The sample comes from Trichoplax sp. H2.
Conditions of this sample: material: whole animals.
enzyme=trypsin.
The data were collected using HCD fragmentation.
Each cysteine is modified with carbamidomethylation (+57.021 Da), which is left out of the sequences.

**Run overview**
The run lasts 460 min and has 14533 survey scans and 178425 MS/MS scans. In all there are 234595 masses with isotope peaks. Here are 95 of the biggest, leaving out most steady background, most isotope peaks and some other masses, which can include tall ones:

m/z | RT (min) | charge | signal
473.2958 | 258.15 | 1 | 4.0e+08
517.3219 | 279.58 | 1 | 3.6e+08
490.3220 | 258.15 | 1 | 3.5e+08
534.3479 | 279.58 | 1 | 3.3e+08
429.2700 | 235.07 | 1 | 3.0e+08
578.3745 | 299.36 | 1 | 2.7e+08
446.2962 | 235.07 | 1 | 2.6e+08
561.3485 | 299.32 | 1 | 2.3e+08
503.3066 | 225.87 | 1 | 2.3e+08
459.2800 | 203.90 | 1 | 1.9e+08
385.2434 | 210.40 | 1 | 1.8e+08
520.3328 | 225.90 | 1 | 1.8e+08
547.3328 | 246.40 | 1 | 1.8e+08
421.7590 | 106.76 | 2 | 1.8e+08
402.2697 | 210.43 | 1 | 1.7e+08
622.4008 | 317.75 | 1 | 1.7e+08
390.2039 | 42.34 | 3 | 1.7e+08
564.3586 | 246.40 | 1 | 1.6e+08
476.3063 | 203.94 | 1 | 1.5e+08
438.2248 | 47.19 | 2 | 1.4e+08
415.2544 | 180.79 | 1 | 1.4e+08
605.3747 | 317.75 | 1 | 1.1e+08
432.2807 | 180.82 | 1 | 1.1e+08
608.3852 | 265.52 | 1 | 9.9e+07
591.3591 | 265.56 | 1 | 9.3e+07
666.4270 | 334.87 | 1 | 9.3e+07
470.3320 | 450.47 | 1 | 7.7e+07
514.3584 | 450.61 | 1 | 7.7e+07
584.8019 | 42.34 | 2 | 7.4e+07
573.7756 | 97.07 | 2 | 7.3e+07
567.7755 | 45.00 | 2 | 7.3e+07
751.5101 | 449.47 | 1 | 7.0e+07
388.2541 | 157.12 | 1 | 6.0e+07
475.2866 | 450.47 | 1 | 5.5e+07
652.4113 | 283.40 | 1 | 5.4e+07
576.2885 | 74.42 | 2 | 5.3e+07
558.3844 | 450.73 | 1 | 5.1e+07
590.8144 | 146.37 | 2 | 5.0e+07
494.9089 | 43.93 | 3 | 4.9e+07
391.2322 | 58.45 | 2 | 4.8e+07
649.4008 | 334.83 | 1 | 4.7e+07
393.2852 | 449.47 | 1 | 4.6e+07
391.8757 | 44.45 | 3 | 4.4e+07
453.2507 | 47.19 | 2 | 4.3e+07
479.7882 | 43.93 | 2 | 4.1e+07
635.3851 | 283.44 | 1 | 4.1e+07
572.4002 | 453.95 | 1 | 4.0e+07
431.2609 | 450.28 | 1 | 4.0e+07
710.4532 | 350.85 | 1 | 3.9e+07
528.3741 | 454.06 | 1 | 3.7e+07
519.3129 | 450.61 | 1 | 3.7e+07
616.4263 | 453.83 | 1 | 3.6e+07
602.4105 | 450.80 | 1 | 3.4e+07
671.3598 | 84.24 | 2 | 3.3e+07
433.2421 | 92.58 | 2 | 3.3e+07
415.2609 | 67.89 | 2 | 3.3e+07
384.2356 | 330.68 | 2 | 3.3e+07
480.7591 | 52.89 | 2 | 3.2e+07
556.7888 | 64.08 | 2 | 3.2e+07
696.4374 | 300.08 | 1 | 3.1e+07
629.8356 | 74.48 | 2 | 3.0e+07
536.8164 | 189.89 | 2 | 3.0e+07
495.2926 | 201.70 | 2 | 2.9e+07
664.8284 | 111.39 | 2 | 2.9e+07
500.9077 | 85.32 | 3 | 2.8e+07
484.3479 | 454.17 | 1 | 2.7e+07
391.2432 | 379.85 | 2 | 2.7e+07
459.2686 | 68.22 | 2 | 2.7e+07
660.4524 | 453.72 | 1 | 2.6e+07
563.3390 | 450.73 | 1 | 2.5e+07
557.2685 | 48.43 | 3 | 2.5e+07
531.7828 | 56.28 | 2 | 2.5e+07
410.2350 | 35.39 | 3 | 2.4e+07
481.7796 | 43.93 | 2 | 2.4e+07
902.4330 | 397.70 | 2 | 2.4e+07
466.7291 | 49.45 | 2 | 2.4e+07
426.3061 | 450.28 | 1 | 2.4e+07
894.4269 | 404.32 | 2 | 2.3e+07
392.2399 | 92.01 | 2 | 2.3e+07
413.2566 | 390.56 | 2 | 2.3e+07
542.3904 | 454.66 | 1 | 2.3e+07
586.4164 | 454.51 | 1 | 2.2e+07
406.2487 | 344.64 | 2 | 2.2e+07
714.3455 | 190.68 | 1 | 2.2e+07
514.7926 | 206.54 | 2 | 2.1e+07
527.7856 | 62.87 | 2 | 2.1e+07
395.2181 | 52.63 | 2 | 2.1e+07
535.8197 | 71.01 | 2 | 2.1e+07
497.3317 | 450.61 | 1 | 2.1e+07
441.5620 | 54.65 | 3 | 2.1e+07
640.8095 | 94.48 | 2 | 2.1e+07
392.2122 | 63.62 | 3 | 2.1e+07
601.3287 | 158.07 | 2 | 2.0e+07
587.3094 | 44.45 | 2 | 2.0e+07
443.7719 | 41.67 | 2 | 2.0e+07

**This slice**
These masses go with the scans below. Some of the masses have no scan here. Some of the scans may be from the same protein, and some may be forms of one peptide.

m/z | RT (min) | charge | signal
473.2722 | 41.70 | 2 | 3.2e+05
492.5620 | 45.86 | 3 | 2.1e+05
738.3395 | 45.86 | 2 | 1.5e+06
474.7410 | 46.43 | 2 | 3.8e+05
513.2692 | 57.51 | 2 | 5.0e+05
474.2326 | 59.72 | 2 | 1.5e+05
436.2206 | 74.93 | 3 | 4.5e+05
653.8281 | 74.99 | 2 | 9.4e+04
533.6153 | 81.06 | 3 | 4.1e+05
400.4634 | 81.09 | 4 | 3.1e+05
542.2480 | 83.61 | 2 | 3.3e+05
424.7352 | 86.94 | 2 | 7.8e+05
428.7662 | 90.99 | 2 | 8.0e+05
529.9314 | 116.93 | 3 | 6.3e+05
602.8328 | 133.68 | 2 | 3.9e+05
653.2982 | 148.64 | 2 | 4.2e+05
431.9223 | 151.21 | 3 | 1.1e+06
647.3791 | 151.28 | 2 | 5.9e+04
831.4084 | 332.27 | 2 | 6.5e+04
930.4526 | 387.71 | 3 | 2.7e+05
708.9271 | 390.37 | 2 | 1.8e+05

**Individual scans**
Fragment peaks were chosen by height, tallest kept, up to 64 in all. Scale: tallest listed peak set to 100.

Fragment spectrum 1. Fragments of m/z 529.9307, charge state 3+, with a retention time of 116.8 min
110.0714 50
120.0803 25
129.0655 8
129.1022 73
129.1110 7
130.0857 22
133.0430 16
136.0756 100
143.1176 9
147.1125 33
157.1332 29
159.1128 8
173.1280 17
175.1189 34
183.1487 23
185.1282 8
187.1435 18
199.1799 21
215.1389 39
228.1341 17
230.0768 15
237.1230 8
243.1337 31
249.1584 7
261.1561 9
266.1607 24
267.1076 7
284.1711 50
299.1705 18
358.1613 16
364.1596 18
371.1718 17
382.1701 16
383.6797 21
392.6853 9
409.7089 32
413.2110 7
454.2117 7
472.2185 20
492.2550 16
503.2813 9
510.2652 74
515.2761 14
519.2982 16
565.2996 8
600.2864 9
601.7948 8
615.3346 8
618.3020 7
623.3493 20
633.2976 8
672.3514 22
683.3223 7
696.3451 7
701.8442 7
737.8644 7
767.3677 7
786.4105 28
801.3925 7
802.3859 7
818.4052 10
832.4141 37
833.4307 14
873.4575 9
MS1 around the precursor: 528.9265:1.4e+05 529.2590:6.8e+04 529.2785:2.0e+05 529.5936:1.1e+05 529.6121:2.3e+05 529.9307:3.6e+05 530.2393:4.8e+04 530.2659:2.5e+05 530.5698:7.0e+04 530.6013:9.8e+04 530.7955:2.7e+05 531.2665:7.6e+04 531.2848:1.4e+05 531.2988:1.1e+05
Plausible peptides:
* CPLTQTTYLPEHK: 0.99
From: Coatomer subunit alpha (TRIADDRAFT_24616, B3RTT6, Trichoplax adhaerens)
Marked peaks: 110.0714 (imm(H)); 129.1022 (y1-H2O); 130.0857 (y1-NH3); 133.0430 (a1); 136.0756 (imm(Y)); 147.1125 (y1); 266.1607 (y2-H2O); 284.1711 (y2); 364.1596 (int. PEH); 371.1718 (b3); 413.2110 (y3); 454.2117 (b4-H2O); 472.2185 (b4); 492.2550 (y4-H2O); 510.2652 (y4); 600.2864 (b5); 623.3493 (y5); 683.3223 (b6-H2O); 786.4105 (y6); 802.3859 (b7)

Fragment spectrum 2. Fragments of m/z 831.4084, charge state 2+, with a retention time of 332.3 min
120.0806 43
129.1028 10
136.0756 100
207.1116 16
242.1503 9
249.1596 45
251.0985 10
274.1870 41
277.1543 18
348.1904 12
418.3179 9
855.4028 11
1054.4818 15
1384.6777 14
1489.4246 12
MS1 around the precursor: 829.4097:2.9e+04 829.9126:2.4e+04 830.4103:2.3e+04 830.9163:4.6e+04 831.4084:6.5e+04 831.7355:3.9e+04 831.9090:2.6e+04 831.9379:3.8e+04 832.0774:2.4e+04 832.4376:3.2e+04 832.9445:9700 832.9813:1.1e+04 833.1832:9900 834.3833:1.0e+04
Plausible peptides: unknown

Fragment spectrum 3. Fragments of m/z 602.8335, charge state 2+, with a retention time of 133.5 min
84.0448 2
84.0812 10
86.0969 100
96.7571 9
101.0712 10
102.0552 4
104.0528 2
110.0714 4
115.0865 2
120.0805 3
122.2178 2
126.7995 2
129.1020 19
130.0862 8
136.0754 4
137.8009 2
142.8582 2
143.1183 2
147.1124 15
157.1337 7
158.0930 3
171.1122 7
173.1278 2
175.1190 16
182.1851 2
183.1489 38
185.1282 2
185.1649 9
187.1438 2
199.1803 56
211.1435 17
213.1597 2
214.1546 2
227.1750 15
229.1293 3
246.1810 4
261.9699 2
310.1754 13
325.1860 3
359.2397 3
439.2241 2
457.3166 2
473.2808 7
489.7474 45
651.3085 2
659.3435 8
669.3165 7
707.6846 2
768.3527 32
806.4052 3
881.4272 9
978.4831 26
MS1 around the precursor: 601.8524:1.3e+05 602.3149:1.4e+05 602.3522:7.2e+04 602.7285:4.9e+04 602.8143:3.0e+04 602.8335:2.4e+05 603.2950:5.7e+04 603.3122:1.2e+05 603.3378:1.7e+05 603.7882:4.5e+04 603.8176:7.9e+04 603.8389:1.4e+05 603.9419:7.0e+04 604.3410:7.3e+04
Plausible peptides:
* ILPINNTEYK: 0.99
From: Coatomer subunit alpha (TRIADDRAFT_24616, B3RTT6, Trichoplax adhaerens)
Marked peaks: 84.0448 (imm(E-H2O)); 84.0812 (imm(K-NH3)); 86.0969 (imm(L/I)); 102.0552 (imm(E)); 129.1020 (y1-H2O); 130.0862 (y1-NH3); 136.0754 (imm(Y)); 147.1124 (y1); 183.1489 (int. LP-CO); 199.1803 (a2); 211.1435 (int. LP); 227.1750 (b2); 310.1754 (y2); 325.1860 (int. PIN); 489.7474 (y8(2+)); 669.3165 (int. PINNTE); 768.3527 (y6); 881.4272 (y7); 978.4831 (y8)

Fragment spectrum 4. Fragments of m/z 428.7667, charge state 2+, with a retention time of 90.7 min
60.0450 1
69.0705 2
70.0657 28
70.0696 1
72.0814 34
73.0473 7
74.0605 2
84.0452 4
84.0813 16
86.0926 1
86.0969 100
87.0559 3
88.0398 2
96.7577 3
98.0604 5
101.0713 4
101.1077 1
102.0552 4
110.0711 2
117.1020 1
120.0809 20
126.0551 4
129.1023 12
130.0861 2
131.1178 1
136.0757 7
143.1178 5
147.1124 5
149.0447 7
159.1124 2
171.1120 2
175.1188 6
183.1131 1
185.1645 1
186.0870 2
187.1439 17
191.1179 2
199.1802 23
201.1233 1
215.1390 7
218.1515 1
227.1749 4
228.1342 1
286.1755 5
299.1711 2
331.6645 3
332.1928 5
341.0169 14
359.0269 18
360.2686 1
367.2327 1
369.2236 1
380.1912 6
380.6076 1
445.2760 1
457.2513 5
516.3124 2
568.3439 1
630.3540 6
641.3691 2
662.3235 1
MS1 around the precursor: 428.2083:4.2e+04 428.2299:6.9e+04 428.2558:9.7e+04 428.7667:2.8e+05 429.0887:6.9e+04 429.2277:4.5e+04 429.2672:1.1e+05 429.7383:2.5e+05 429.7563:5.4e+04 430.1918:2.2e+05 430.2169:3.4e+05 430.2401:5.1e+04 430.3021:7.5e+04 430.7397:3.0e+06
Plausible peptides:
* ILNALGQK: 0.98
From: Coatomer subunit alpha (TRIADDRAFT_24616, B3RTT6, Trichoplax adhaerens)
Marked peaks: 84.0452 (imm(Q-NH3)); 84.0813 (imm(K-NH3)); 86.0969 (imm(L/I)); 87.0559 (imm(N)); 101.0713 (imm(Q)); 101.1077 (imm(K)); 129.1023 (y1-H2O); 130.0861 (y1-NH3); 147.1124 (y1); 199.1802 (a2); 227.1749 (b2); 299.1711 (int. LNA); 332.1928 (y3); 445.2760 (y4); 516.3124 (y5); 630.3540 (y6)

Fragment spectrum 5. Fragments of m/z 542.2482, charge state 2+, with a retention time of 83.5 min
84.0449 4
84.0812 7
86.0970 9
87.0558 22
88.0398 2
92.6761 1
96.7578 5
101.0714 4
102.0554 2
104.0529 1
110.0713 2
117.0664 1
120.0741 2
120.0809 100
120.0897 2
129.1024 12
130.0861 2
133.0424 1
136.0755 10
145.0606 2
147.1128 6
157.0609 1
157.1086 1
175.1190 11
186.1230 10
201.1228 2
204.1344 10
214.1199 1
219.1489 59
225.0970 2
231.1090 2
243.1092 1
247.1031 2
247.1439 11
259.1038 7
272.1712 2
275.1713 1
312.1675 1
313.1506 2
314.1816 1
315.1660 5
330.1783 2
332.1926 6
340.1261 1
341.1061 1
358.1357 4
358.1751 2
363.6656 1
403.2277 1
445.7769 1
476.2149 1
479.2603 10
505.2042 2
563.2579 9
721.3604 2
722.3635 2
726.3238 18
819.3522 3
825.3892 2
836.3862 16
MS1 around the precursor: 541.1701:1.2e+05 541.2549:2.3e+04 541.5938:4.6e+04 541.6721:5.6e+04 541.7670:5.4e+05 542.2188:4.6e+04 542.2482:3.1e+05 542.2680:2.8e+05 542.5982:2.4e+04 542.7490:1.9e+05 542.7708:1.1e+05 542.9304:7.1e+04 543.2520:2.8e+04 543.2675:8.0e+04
Plausible peptides:
* GSNVYCLDR: 0.99
From: Coatomer subunit alpha (TRIADDRAFT_24616, B3RTT6, Trichoplax adhaerens)
Marked peaks: 86.0970 (imm(L/I)); 87.0558 (imm(N)); 88.0398 (imm(D)); 117.0664 (a2); 133.0424 (imm(C(cam))); 136.0755 (imm(Y)); 145.0606 (b2); 157.1086 (y1-H2O); 175.1190 (y1); 231.1090 (a3); 259.1038 (b3); 330.1783 (a4); 358.1751 (b4); 363.6656 (y5(2+)); 403.2277 (y3); 563.2579 (y4); 726.3238 (y5); 825.3892 (y6)

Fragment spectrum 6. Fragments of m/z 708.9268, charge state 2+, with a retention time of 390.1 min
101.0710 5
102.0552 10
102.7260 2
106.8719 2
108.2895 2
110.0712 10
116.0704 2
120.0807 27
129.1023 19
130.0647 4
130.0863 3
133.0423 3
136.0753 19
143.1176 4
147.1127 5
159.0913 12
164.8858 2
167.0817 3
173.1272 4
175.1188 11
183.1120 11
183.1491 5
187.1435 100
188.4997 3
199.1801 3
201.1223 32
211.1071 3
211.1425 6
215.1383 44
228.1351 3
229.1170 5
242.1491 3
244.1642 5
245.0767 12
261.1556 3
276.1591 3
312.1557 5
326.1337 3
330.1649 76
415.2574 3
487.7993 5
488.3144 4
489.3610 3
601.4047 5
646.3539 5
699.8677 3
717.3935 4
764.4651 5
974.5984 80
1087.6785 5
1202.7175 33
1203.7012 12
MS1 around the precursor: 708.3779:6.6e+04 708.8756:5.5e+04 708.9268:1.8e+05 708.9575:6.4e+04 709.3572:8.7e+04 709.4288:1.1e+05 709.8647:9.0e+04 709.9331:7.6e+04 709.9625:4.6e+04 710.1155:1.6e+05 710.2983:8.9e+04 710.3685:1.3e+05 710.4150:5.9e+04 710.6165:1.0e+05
Plausible peptides:
* TIDLPLYITLVR: 0.99
From: Coatomer subunit alpha (TRIADDRAFT_24616, B3RTT6, Trichoplax adhaerens)
Marked peaks: 136.0753 (imm(Y)); 175.1188 (y1); 183.1491 (int. LP-CO); 187.1435 (a2); 201.1223 (int. ID-CO); 211.1425 (int. LP); 215.1383 (b2); 229.1170 (int. ID); 312.1557 (b3-H2O); 330.1649 (b3); 487.7993 (y8(2+)); 488.3144 (y4); 601.4047 (y5); 764.4651 (y6); 974.5984 (y8); 1087.6785 (y9); 1202.7175 (y10)

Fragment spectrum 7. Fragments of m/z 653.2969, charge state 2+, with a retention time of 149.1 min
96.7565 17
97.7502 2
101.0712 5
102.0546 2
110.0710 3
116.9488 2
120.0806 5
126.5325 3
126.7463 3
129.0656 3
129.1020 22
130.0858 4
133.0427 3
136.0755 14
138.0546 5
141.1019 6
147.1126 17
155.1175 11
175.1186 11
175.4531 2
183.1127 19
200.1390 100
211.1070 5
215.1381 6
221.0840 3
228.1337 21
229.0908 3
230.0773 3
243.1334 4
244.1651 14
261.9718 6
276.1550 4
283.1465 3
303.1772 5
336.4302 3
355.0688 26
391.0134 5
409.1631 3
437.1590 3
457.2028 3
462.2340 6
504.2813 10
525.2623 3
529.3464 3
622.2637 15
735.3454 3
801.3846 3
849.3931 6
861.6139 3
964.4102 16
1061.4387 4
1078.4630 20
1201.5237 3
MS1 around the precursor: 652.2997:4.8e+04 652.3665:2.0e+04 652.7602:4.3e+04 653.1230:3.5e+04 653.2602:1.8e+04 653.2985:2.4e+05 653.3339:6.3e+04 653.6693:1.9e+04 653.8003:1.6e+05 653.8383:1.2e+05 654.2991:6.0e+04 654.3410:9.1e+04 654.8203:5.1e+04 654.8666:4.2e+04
Plausible peptides:
* NLNDNLCWEK: 0.99
From: Coatomer subunit alpha (TRIADDRAFT_24616, B3RTT6, Trichoplax adhaerens)
Marked peaks: 102.0546 (imm(E)); 129.1020 (y1-H2O); 130.0858 (y1-NH3); 133.0427 (imm(C(cam))); 147.1126 (y1); 200.1390 (a2); 211.1070 (b2-NH3); 228.1337 (b2); 230.0773 (int. ND); 276.1550 (y2); 457.2028 (b4); 462.2340 (y3); 622.2637 (y4); 735.3454 (y5); 849.3931 (y6); 964.4102 (y7); 1061.4387 (y8-NH3); 1078.4630 (y8)

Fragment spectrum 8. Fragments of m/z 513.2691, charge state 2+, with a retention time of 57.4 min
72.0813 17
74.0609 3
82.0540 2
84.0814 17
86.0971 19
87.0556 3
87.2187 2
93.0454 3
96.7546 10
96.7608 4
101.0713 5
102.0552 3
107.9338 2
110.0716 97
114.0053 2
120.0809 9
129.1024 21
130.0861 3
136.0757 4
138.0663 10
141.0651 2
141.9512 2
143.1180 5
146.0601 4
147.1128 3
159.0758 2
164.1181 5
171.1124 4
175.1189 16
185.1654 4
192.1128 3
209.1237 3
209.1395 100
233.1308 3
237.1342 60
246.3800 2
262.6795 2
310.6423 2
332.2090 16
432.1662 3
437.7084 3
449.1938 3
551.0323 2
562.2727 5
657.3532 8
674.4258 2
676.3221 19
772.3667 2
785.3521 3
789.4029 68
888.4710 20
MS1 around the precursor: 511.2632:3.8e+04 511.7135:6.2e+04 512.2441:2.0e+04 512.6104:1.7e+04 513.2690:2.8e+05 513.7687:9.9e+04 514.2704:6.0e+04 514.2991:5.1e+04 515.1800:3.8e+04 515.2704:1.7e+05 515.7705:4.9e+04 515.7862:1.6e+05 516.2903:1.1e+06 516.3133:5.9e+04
Plausible peptides:
* HVINICNR: 0.99
From: Coatomer subunit alpha (TRIADDRAFT_24616, B3RTT6, Trichoplax adhaerens)
Marked peaks: 72.0813 (imm(V)); 86.0971 (imm(L/I)); 87.0556 (imm(N)); 110.0716 (imm(H)); 175.1189 (y1); 209.1395 (a2); 237.1342 (b2); 332.2090 (b3-H2O); 432.1662 (y3-NH3); 449.1938 (y3); 562.2727 (y4); 676.3221 (y5); 789.4029 (y6); 888.4710 (y7)

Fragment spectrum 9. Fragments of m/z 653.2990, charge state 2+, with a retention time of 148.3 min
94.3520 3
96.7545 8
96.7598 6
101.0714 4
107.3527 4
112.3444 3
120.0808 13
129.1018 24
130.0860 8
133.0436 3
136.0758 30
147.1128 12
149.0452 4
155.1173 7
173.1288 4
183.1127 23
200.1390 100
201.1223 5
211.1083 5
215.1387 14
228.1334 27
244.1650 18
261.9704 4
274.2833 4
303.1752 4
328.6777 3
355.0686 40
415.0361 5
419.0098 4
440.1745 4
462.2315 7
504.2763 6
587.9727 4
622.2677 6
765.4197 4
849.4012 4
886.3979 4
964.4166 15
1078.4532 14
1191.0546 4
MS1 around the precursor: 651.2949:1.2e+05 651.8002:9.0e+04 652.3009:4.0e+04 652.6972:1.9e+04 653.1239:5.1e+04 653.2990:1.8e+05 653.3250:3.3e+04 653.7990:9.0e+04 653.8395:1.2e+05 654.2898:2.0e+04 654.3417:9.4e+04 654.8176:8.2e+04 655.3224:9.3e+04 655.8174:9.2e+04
Same precursor as scan 7. Recurring here: scan 7's b2, y1, y3, y4, y6, y7 and y8.
Plausible peptides:
* NLNDNLCWEK: 0.99
From: Coatomer subunit alpha (TRIADDRAFT_24616, B3RTT6, Trichoplax adhaerens)
Marked peaks: 129.1018 (y1-H2O); 130.0860 (y1-NH3); 133.0436 (imm(C(cam))); 147.1128 (y1); 200.1390 (a2); 211.1083 (b2-NH3); 228.1334 (b2); 440.1745 (b4-NH3); 462.2315 (y3); 622.2677 (y4); 849.4012 (y6); 964.4166 (y7); 1078.4532 (y8)

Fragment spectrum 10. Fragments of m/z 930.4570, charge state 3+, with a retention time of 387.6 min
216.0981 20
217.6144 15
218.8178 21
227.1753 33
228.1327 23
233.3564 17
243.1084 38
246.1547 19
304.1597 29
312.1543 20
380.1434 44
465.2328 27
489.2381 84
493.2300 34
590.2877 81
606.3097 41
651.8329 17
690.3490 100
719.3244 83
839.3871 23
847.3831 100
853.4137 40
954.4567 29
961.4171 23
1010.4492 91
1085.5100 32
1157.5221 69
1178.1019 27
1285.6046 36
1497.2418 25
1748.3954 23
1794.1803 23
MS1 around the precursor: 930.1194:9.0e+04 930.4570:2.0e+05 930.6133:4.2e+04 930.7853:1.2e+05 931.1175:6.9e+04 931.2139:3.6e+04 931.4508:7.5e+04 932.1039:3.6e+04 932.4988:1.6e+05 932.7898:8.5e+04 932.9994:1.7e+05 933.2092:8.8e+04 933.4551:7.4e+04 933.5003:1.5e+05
Plausible peptides:
* YTDLLLENVNTLNQFYQETGQER picked at isotope +1: 0.95
From: Glycolipid transfer protein domain-containing protein (TRIADDRAFT_59251, B3S5A1, Trichoplax adhaerens)
Marked peaks: 216.0981 (int. NT); 227.1753 (int. LL); 228.1327 (int. LN); 243.1084 (int. NQ); 304.1597 (y2); 380.1434 (b3); 465.2328 (a4); 489.2381 (y4); 493.2300 (b4); 590.2877 (y5); 606.3097 (b5); 719.3244 (y6); 847.3831 (y7); 1010.4492 (y8); 1157.5221 (y9)

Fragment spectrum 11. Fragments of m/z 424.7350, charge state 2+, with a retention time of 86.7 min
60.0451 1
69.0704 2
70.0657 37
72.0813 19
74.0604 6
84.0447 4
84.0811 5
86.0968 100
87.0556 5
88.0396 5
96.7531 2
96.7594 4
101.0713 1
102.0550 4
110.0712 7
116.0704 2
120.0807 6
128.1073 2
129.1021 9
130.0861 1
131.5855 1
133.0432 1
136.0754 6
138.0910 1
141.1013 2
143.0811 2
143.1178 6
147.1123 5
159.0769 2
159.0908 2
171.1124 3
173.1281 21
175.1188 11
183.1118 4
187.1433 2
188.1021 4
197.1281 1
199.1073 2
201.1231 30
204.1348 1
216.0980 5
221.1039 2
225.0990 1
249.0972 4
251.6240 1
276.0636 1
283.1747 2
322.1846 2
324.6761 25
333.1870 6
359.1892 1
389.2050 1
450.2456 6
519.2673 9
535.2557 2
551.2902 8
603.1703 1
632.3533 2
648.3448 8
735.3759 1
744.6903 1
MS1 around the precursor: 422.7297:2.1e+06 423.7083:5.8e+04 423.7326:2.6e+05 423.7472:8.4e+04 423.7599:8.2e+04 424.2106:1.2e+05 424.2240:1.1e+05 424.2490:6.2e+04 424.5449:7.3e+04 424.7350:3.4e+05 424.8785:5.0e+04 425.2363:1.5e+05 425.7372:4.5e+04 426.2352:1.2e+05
Plausible peptides:
* ISPTQFR: 0.99
From: Coatomer subunit alpha (TRIADDRAFT_24616, B3RTT6, Trichoplax adhaerens)
Marked peaks: 60.0451 (imm(S)); 70.0657 (imm(P)); 74.0604 (imm(T)); 84.0447 (imm(Q-NH3)); 86.0968 (imm(L/I)); 101.0713 (imm(Q)); 120.0807 (imm(F)); 171.1124 (int. PT-CO); 173.1281 (a2); 175.1188 (y1); 183.1118 (b2-H2O); 199.1073 (int. PT); 201.1231 (b2); 322.1846 (y2); 324.6761 (y5(2+)); 359.1892 (y6-H2O(2+)); 450.2456 (y3); 551.2902 (y4); 648.3448 (y5); 735.3759 (y6)

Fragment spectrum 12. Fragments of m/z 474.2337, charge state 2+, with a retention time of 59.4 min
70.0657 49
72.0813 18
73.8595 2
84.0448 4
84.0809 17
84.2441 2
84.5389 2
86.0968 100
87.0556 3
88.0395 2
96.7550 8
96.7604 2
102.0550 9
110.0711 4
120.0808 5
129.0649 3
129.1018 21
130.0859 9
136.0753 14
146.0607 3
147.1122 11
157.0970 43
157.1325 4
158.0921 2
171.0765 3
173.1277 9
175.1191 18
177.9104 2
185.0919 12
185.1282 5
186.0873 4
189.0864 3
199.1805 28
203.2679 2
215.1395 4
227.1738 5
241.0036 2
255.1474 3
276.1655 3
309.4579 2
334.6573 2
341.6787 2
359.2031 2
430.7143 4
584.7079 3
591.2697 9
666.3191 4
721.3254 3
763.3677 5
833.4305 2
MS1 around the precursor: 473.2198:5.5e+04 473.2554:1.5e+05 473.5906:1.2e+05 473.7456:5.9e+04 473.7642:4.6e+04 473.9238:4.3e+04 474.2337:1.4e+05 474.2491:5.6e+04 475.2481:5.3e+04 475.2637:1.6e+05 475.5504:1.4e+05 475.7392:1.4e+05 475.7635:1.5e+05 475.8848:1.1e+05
Plausible peptides:
* SPPSGAEFR: 0.95
From: BSD domain-containing protein (TRIADDRAFT_56522, B3RYD7, Trichoplax adhaerens)
Marked peaks: 70.0657 (imm(P)); 84.0448 (imm(E-H2O)); 102.0550 (imm(E)); 120.0808 (imm(F)); 157.0970 (a2); 158.0921 (y1-NH3); 175.1191 (y1); 185.0919 (b2); 430.7143 (y8(2+)); 666.3191 (y6); 763.3677 (y7)

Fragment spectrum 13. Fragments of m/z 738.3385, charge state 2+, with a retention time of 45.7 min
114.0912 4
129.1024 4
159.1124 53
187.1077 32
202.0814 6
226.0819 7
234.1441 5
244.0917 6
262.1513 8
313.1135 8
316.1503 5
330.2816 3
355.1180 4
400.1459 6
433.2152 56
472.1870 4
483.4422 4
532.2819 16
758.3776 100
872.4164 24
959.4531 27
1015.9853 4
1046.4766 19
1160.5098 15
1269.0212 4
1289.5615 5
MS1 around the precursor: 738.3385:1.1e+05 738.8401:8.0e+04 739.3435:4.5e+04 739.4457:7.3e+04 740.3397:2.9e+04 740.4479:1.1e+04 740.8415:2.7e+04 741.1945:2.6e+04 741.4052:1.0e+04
Plausible peptides:
* SVENSSNPEVGNSR: 0.99
From: Coatomer subunit alpha (TRIADDRAFT_24616, B3RTT6, Trichoplax adhaerens)
Marked peaks: 159.1124 (a2); 187.1077 (b2); 202.0814 (int. NS); 226.0819 (int. EN-H2O); 244.0917 (int. EN); 262.1513 (y2); 316.1503 (b3); 433.2152 (y4); 532.2819 (y5); 758.3776 (y7); 872.4164 (y8); 959.4531 (y9); 1046.4766 (y10); 1289.5615 (y12)

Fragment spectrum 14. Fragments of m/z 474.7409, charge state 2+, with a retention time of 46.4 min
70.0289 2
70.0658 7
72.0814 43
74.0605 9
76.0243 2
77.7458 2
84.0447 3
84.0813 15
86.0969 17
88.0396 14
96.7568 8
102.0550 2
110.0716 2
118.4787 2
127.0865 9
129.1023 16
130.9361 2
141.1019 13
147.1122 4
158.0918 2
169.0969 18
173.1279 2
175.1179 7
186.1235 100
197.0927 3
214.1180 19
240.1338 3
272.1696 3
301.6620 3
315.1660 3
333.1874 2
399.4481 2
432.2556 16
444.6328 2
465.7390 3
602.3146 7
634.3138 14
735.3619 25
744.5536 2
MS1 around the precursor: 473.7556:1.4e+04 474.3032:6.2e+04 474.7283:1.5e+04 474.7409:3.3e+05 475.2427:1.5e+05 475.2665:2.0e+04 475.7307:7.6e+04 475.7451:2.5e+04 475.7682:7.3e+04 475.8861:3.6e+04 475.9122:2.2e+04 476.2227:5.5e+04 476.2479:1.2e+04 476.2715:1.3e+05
Plausible peptides:
* NVTSDVASR: 0.99
From: BSD domain-containing protein (TRIADDRAFT_56522, B3RYD7, Trichoplax adhaerens)
Marked peaks: 72.0814 (imm(V)); 74.0605 (imm(T)); 88.0396 (imm(D)); 158.0918 (y1-NH3); 175.1179 (y1); 186.1235 (a2); 197.0927 (b2-NH3); 214.1180 (b2); 315.1660 (b3); 333.1874 (y3); 432.2556 (y4); 465.7390 (precursor-H2O(2+)); 634.3138 (y6); 735.3619 (y7)

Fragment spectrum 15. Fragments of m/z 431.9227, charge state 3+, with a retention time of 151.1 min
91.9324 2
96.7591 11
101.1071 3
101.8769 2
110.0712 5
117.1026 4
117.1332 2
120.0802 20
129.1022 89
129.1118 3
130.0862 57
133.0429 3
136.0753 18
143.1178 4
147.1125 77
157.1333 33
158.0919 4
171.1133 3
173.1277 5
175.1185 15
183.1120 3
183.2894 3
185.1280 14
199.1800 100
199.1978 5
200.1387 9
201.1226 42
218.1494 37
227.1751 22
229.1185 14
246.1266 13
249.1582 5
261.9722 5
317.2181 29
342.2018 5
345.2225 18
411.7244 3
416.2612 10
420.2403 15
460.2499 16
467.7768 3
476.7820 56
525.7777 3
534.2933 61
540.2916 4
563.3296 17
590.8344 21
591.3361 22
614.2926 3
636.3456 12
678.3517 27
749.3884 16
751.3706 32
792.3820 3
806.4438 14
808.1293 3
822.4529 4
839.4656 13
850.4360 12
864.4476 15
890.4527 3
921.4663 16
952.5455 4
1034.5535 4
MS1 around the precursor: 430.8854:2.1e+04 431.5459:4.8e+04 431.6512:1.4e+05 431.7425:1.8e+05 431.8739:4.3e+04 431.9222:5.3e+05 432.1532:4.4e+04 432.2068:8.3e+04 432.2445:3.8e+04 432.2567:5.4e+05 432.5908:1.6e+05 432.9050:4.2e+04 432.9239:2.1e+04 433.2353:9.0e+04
Plausible peptides:
* LLDLGPRPDVAK: 0.99
From: Coatomer subunit alpha (TRIADDRAFT_24616, B3RTT6, Trichoplax adhaerens)
Marked peaks: 101.1071 (imm(K)); 129.1022 (y1-H2O); 129.1118 (imm(R)); 130.0862 (y1-NH3); 143.1178 (int. LG-CO); 147.1125 (y1); 171.1133 (int. LG); 199.1800 (a2); 200.1387 (y2-H2O); 201.1226 (y2-NH3); 218.1494 (y2); 227.1751 (b2); 229.1185 (int. LD); 317.2181 (y3); 342.2018 (b3); 411.7244 (y8-NH3(2+)); 420.2403 (y8(2+)); 467.7768 (y9-H2O(2+)); 476.7820 (y9(2+)); 525.7777 (y10-NH3(2+)); 534.2933 (y10(2+)); 590.8344 (y11(2+)); 591.3361 (y11(2+) M+1); 636.3456 (int. PRPDVA); 822.4529 (y8-NH3); 839.4656 (y8); 952.5455 (y9)

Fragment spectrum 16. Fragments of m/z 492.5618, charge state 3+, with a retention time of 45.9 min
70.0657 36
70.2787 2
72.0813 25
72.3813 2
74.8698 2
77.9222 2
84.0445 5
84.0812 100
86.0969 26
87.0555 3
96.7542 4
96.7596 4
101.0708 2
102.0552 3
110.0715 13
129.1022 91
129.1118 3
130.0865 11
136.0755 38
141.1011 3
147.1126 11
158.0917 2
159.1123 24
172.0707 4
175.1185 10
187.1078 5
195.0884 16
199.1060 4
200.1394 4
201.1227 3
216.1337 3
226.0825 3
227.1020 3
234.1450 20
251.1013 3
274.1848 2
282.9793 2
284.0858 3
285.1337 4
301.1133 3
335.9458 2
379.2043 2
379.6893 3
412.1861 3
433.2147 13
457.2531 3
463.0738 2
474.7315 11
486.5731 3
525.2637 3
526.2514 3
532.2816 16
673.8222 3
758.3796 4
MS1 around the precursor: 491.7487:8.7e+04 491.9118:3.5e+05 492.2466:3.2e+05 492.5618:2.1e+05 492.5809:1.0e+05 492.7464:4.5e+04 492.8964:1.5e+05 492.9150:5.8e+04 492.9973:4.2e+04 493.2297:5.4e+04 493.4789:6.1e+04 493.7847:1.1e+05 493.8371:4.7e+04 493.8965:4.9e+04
Same neutral mass as scan 13, at another charge and at about the same time. The peaks in common include that scan's b2, y4, y5 and y7.
Plausible peptides:
* SVENSSNPEVGNSR: 0.90
From: Coatomer subunit alpha (TRIADDRAFT_24616, B3RTT6, Trichoplax adhaerens)
Marked peaks: 70.0657 (imm(P)); 72.0813 (imm(V)); 84.0445 (imm(E-H2O)); 87.0555 (imm(N)); 102.0552 (imm(E)); 129.1118 (imm(R)); 158.0917 (y1-NH3); 159.1123 (a2); 175.1185 (y1); 187.1078 (b2); 379.6893 (y7(2+)); 412.1861 (b4-H2O); 433.2147 (y4); 532.2816 (y5); 758.3796 (y7)

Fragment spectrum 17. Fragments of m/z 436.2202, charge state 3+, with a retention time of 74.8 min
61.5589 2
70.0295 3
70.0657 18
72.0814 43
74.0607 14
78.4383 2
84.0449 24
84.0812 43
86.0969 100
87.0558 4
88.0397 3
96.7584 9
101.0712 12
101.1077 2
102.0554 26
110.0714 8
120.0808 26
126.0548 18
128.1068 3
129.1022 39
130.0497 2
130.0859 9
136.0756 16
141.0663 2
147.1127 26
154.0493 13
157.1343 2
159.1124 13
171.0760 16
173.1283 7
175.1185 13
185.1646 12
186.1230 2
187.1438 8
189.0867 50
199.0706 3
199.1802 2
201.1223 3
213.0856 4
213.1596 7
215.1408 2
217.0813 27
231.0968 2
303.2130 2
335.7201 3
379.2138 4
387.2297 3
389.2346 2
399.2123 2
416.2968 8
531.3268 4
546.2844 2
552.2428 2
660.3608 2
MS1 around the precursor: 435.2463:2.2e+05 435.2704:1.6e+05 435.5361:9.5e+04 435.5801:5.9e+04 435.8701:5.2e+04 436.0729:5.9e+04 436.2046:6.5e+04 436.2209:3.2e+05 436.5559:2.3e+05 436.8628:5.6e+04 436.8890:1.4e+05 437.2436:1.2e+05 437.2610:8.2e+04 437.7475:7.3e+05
Plausible peptides:
* SESETLEDLRK: 0.99
From: Glycolipid transfer protein domain-containing protein (TRIADDRAFT_59251, B3S5A1, Trichoplax adhaerens)
Marked peaks: 74.0607 (y1(2+)); 84.0449 (imm(E-H2O)); 84.0812 (imm(K-NH3)); 86.0969 (imm(L/I)); 88.0397 (imm(D)); 101.1077 (imm(K)); 102.0554 (imm(E)); 129.1022 (y1-H2O); 130.0859 (y1-NH3); 147.1127 (y1); 189.0867 (a2); 199.0706 (b2-H2O); 217.0813 (b2); 303.2130 (y2); 387.2297 (y6(2+)); 416.2968 (y3); 531.3268 (y4); 660.3608 (y5)

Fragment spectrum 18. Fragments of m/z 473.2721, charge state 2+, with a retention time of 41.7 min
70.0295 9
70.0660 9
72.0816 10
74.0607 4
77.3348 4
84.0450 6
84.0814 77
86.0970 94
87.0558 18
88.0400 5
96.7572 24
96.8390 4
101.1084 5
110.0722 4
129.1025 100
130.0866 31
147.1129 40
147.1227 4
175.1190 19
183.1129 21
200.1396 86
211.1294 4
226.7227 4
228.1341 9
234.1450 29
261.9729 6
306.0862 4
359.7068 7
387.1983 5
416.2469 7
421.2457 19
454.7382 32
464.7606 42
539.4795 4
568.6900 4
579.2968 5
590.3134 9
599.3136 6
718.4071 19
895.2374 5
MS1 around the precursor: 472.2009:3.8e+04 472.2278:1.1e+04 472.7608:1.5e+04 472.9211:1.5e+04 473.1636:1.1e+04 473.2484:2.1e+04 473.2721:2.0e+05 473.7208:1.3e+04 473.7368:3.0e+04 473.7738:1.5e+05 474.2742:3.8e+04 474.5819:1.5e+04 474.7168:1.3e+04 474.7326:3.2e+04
Plausible peptides:
* NLKNEISK: 0.95
From: Coatomer subunit alpha (TRIADDRAFT_24616, B3RTT6, Trichoplax adhaerens)
Marked peaks: 84.0450 (imm(E-H2O)); 84.0814 (imm(K-NH3)); 86.0970 (imm(L/I)); 87.0558 (a1); 101.1084 (imm(K)); 129.1025 (y1-H2O); 130.0866 (y1-NH3); 147.1129 (y1); 200.1396 (a2); 228.1341 (b2); 234.1450 (y2); 359.7068 (y6(2+)); 416.2469 (y7(2+)); 464.7606 (precursor-NH3(2+)); 590.3134 (y5); 599.3136 (b5); 718.4071 (y6)

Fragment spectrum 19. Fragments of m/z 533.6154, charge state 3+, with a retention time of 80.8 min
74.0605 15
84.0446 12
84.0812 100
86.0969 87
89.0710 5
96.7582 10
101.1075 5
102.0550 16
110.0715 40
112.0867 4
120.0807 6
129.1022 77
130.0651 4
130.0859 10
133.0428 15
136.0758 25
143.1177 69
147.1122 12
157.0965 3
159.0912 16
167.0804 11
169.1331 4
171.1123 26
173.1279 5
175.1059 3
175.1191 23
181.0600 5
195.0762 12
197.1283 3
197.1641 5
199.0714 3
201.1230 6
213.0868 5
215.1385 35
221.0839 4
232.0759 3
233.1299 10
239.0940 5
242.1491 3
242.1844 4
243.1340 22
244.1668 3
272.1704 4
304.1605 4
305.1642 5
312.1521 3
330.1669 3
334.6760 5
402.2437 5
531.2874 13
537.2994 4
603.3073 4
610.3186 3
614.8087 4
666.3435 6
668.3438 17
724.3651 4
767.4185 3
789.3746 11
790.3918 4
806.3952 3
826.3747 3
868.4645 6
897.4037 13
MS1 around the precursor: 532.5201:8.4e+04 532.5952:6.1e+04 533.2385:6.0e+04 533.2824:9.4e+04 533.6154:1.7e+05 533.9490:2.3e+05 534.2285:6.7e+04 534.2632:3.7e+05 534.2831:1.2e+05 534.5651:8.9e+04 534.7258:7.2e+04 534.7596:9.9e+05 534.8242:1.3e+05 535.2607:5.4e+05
Plausible peptides:
* KLESICTVHENIR: 0.99
From: Coatomer subunit alpha (TRIADDRAFT_24616, B3RTT6, Trichoplax adhaerens)
Marked peaks: 74.0605 (imm(T)); 84.0446 (imm(E-H2O)); 84.0812 (imm(K-NH3)); 86.0969 (imm(L/I)); 101.1075 (a1); 102.0550 (imm(E)); 110.0715 (imm(H)); 112.0867 (imm(R-NH3)); 133.0428 (imm(C(cam))); 175.1191 (y1); 242.1844 (b2); 312.1521 (int. LES-H2O); 330.1669 (int. LES); 334.6760 (y5(2+)); 402.2437 (y3); 531.2874 (y4); 614.8087 (y10(2+)); 668.3438 (y5); 767.4185 (y6); 868.4645 (y7)

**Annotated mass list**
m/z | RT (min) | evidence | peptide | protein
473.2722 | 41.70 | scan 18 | NLKNEISK | Coatomer subunit alpha (B3RTT6)
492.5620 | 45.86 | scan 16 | SVENSSNPEVGNSR | Coatomer subunit alpha (B3RTT6)
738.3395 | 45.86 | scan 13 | SVENSSNPEVGNSR | Coatomer subunit alpha (B3RTT6)
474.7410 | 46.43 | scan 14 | NVTSDVASR | BSD domain-containing protein (B3RYD7)
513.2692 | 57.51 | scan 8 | HVINICNR | Coatomer subunit alpha (B3RTT6)
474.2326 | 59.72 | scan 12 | SPPSGAEFR | BSD domain-containing protein (B3RYD7)
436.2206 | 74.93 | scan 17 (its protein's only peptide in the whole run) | SESETLEDLRK | Glycolipid transfer protein domain-containing protein (B3S5A1) (rests on one peptide)
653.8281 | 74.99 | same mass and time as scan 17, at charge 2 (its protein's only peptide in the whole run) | SESETLEDLRK | Glycolipid transfer protein domain-containing protein (B3S5A1) (rests on one peptide)
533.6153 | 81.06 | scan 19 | KLESICTVHENIR | Coatomer subunit alpha (B3RTT6)
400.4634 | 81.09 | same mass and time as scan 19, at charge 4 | KLESICTVHENIR | Coatomer subunit alpha (B3RTT6)
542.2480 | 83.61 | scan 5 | GSNVYCLDR | Coatomer subunit alpha (B3RTT6)
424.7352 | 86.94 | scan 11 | ISPTQFR | Coatomer subunit alpha (B3RTT6)
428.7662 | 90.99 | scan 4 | ILNALGQK | Coatomer subunit alpha (B3RTT6)
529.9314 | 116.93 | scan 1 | CPLTQTTYLPEHK | Coatomer subunit alpha (B3RTT6)
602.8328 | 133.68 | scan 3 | ILPINNTEYK | Coatomer subunit alpha (B3RTT6)
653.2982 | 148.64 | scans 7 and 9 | NLNDNLCWEK | Coatomer subunit alpha (B3RTT6)
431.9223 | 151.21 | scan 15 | LLDLGPRPDVAK | Coatomer subunit alpha (B3RTT6)
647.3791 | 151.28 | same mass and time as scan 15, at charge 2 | LLDLGPRPDVAK | Coatomer subunit alpha (B3RTT6)
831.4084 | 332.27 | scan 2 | unknown | -
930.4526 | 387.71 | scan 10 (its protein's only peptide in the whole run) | YTDLLLENVNTLNQFYQETGQER picked at isotope +1 | Glycolipid transfer protein domain-containing protein (B3S5A1) (rests on one peptide)
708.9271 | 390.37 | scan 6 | TIDLPLYITLVR | Coatomer subunit alpha (B3RTT6)

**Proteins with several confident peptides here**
- Scans 1, 3, 4, 5, 6, 7, 8, 9, 11, 13, 15, 16, 18 and 19: 12 peptides of Coatomer subunit alpha (TRIADDRAFT_24616, B3RTT6, Trichoplax adhaerens). These scans cover residues 401-414, 442-449, 512-532, 565-585, 591-600, 669-678, 750-757, 1126-1137, 1183-1195 and 1216-1222 of its 1222 residues.
- Scans 10 and 17: 2 peptides of Glycolipid transfer protein domain-containing protein (TRIADDRAFT_59251, B3S5A1, Trichoplax adhaerens). These scans cover residues 117-150 of its 154 residues.
- Scans 12 and 14: 2 peptides of BSD domain-containing protein (TRIADDRAFT_56522, B3RYD7, Trichoplax adhaerens). These scans cover residues 79-87 and 158-166 of its 399 residues.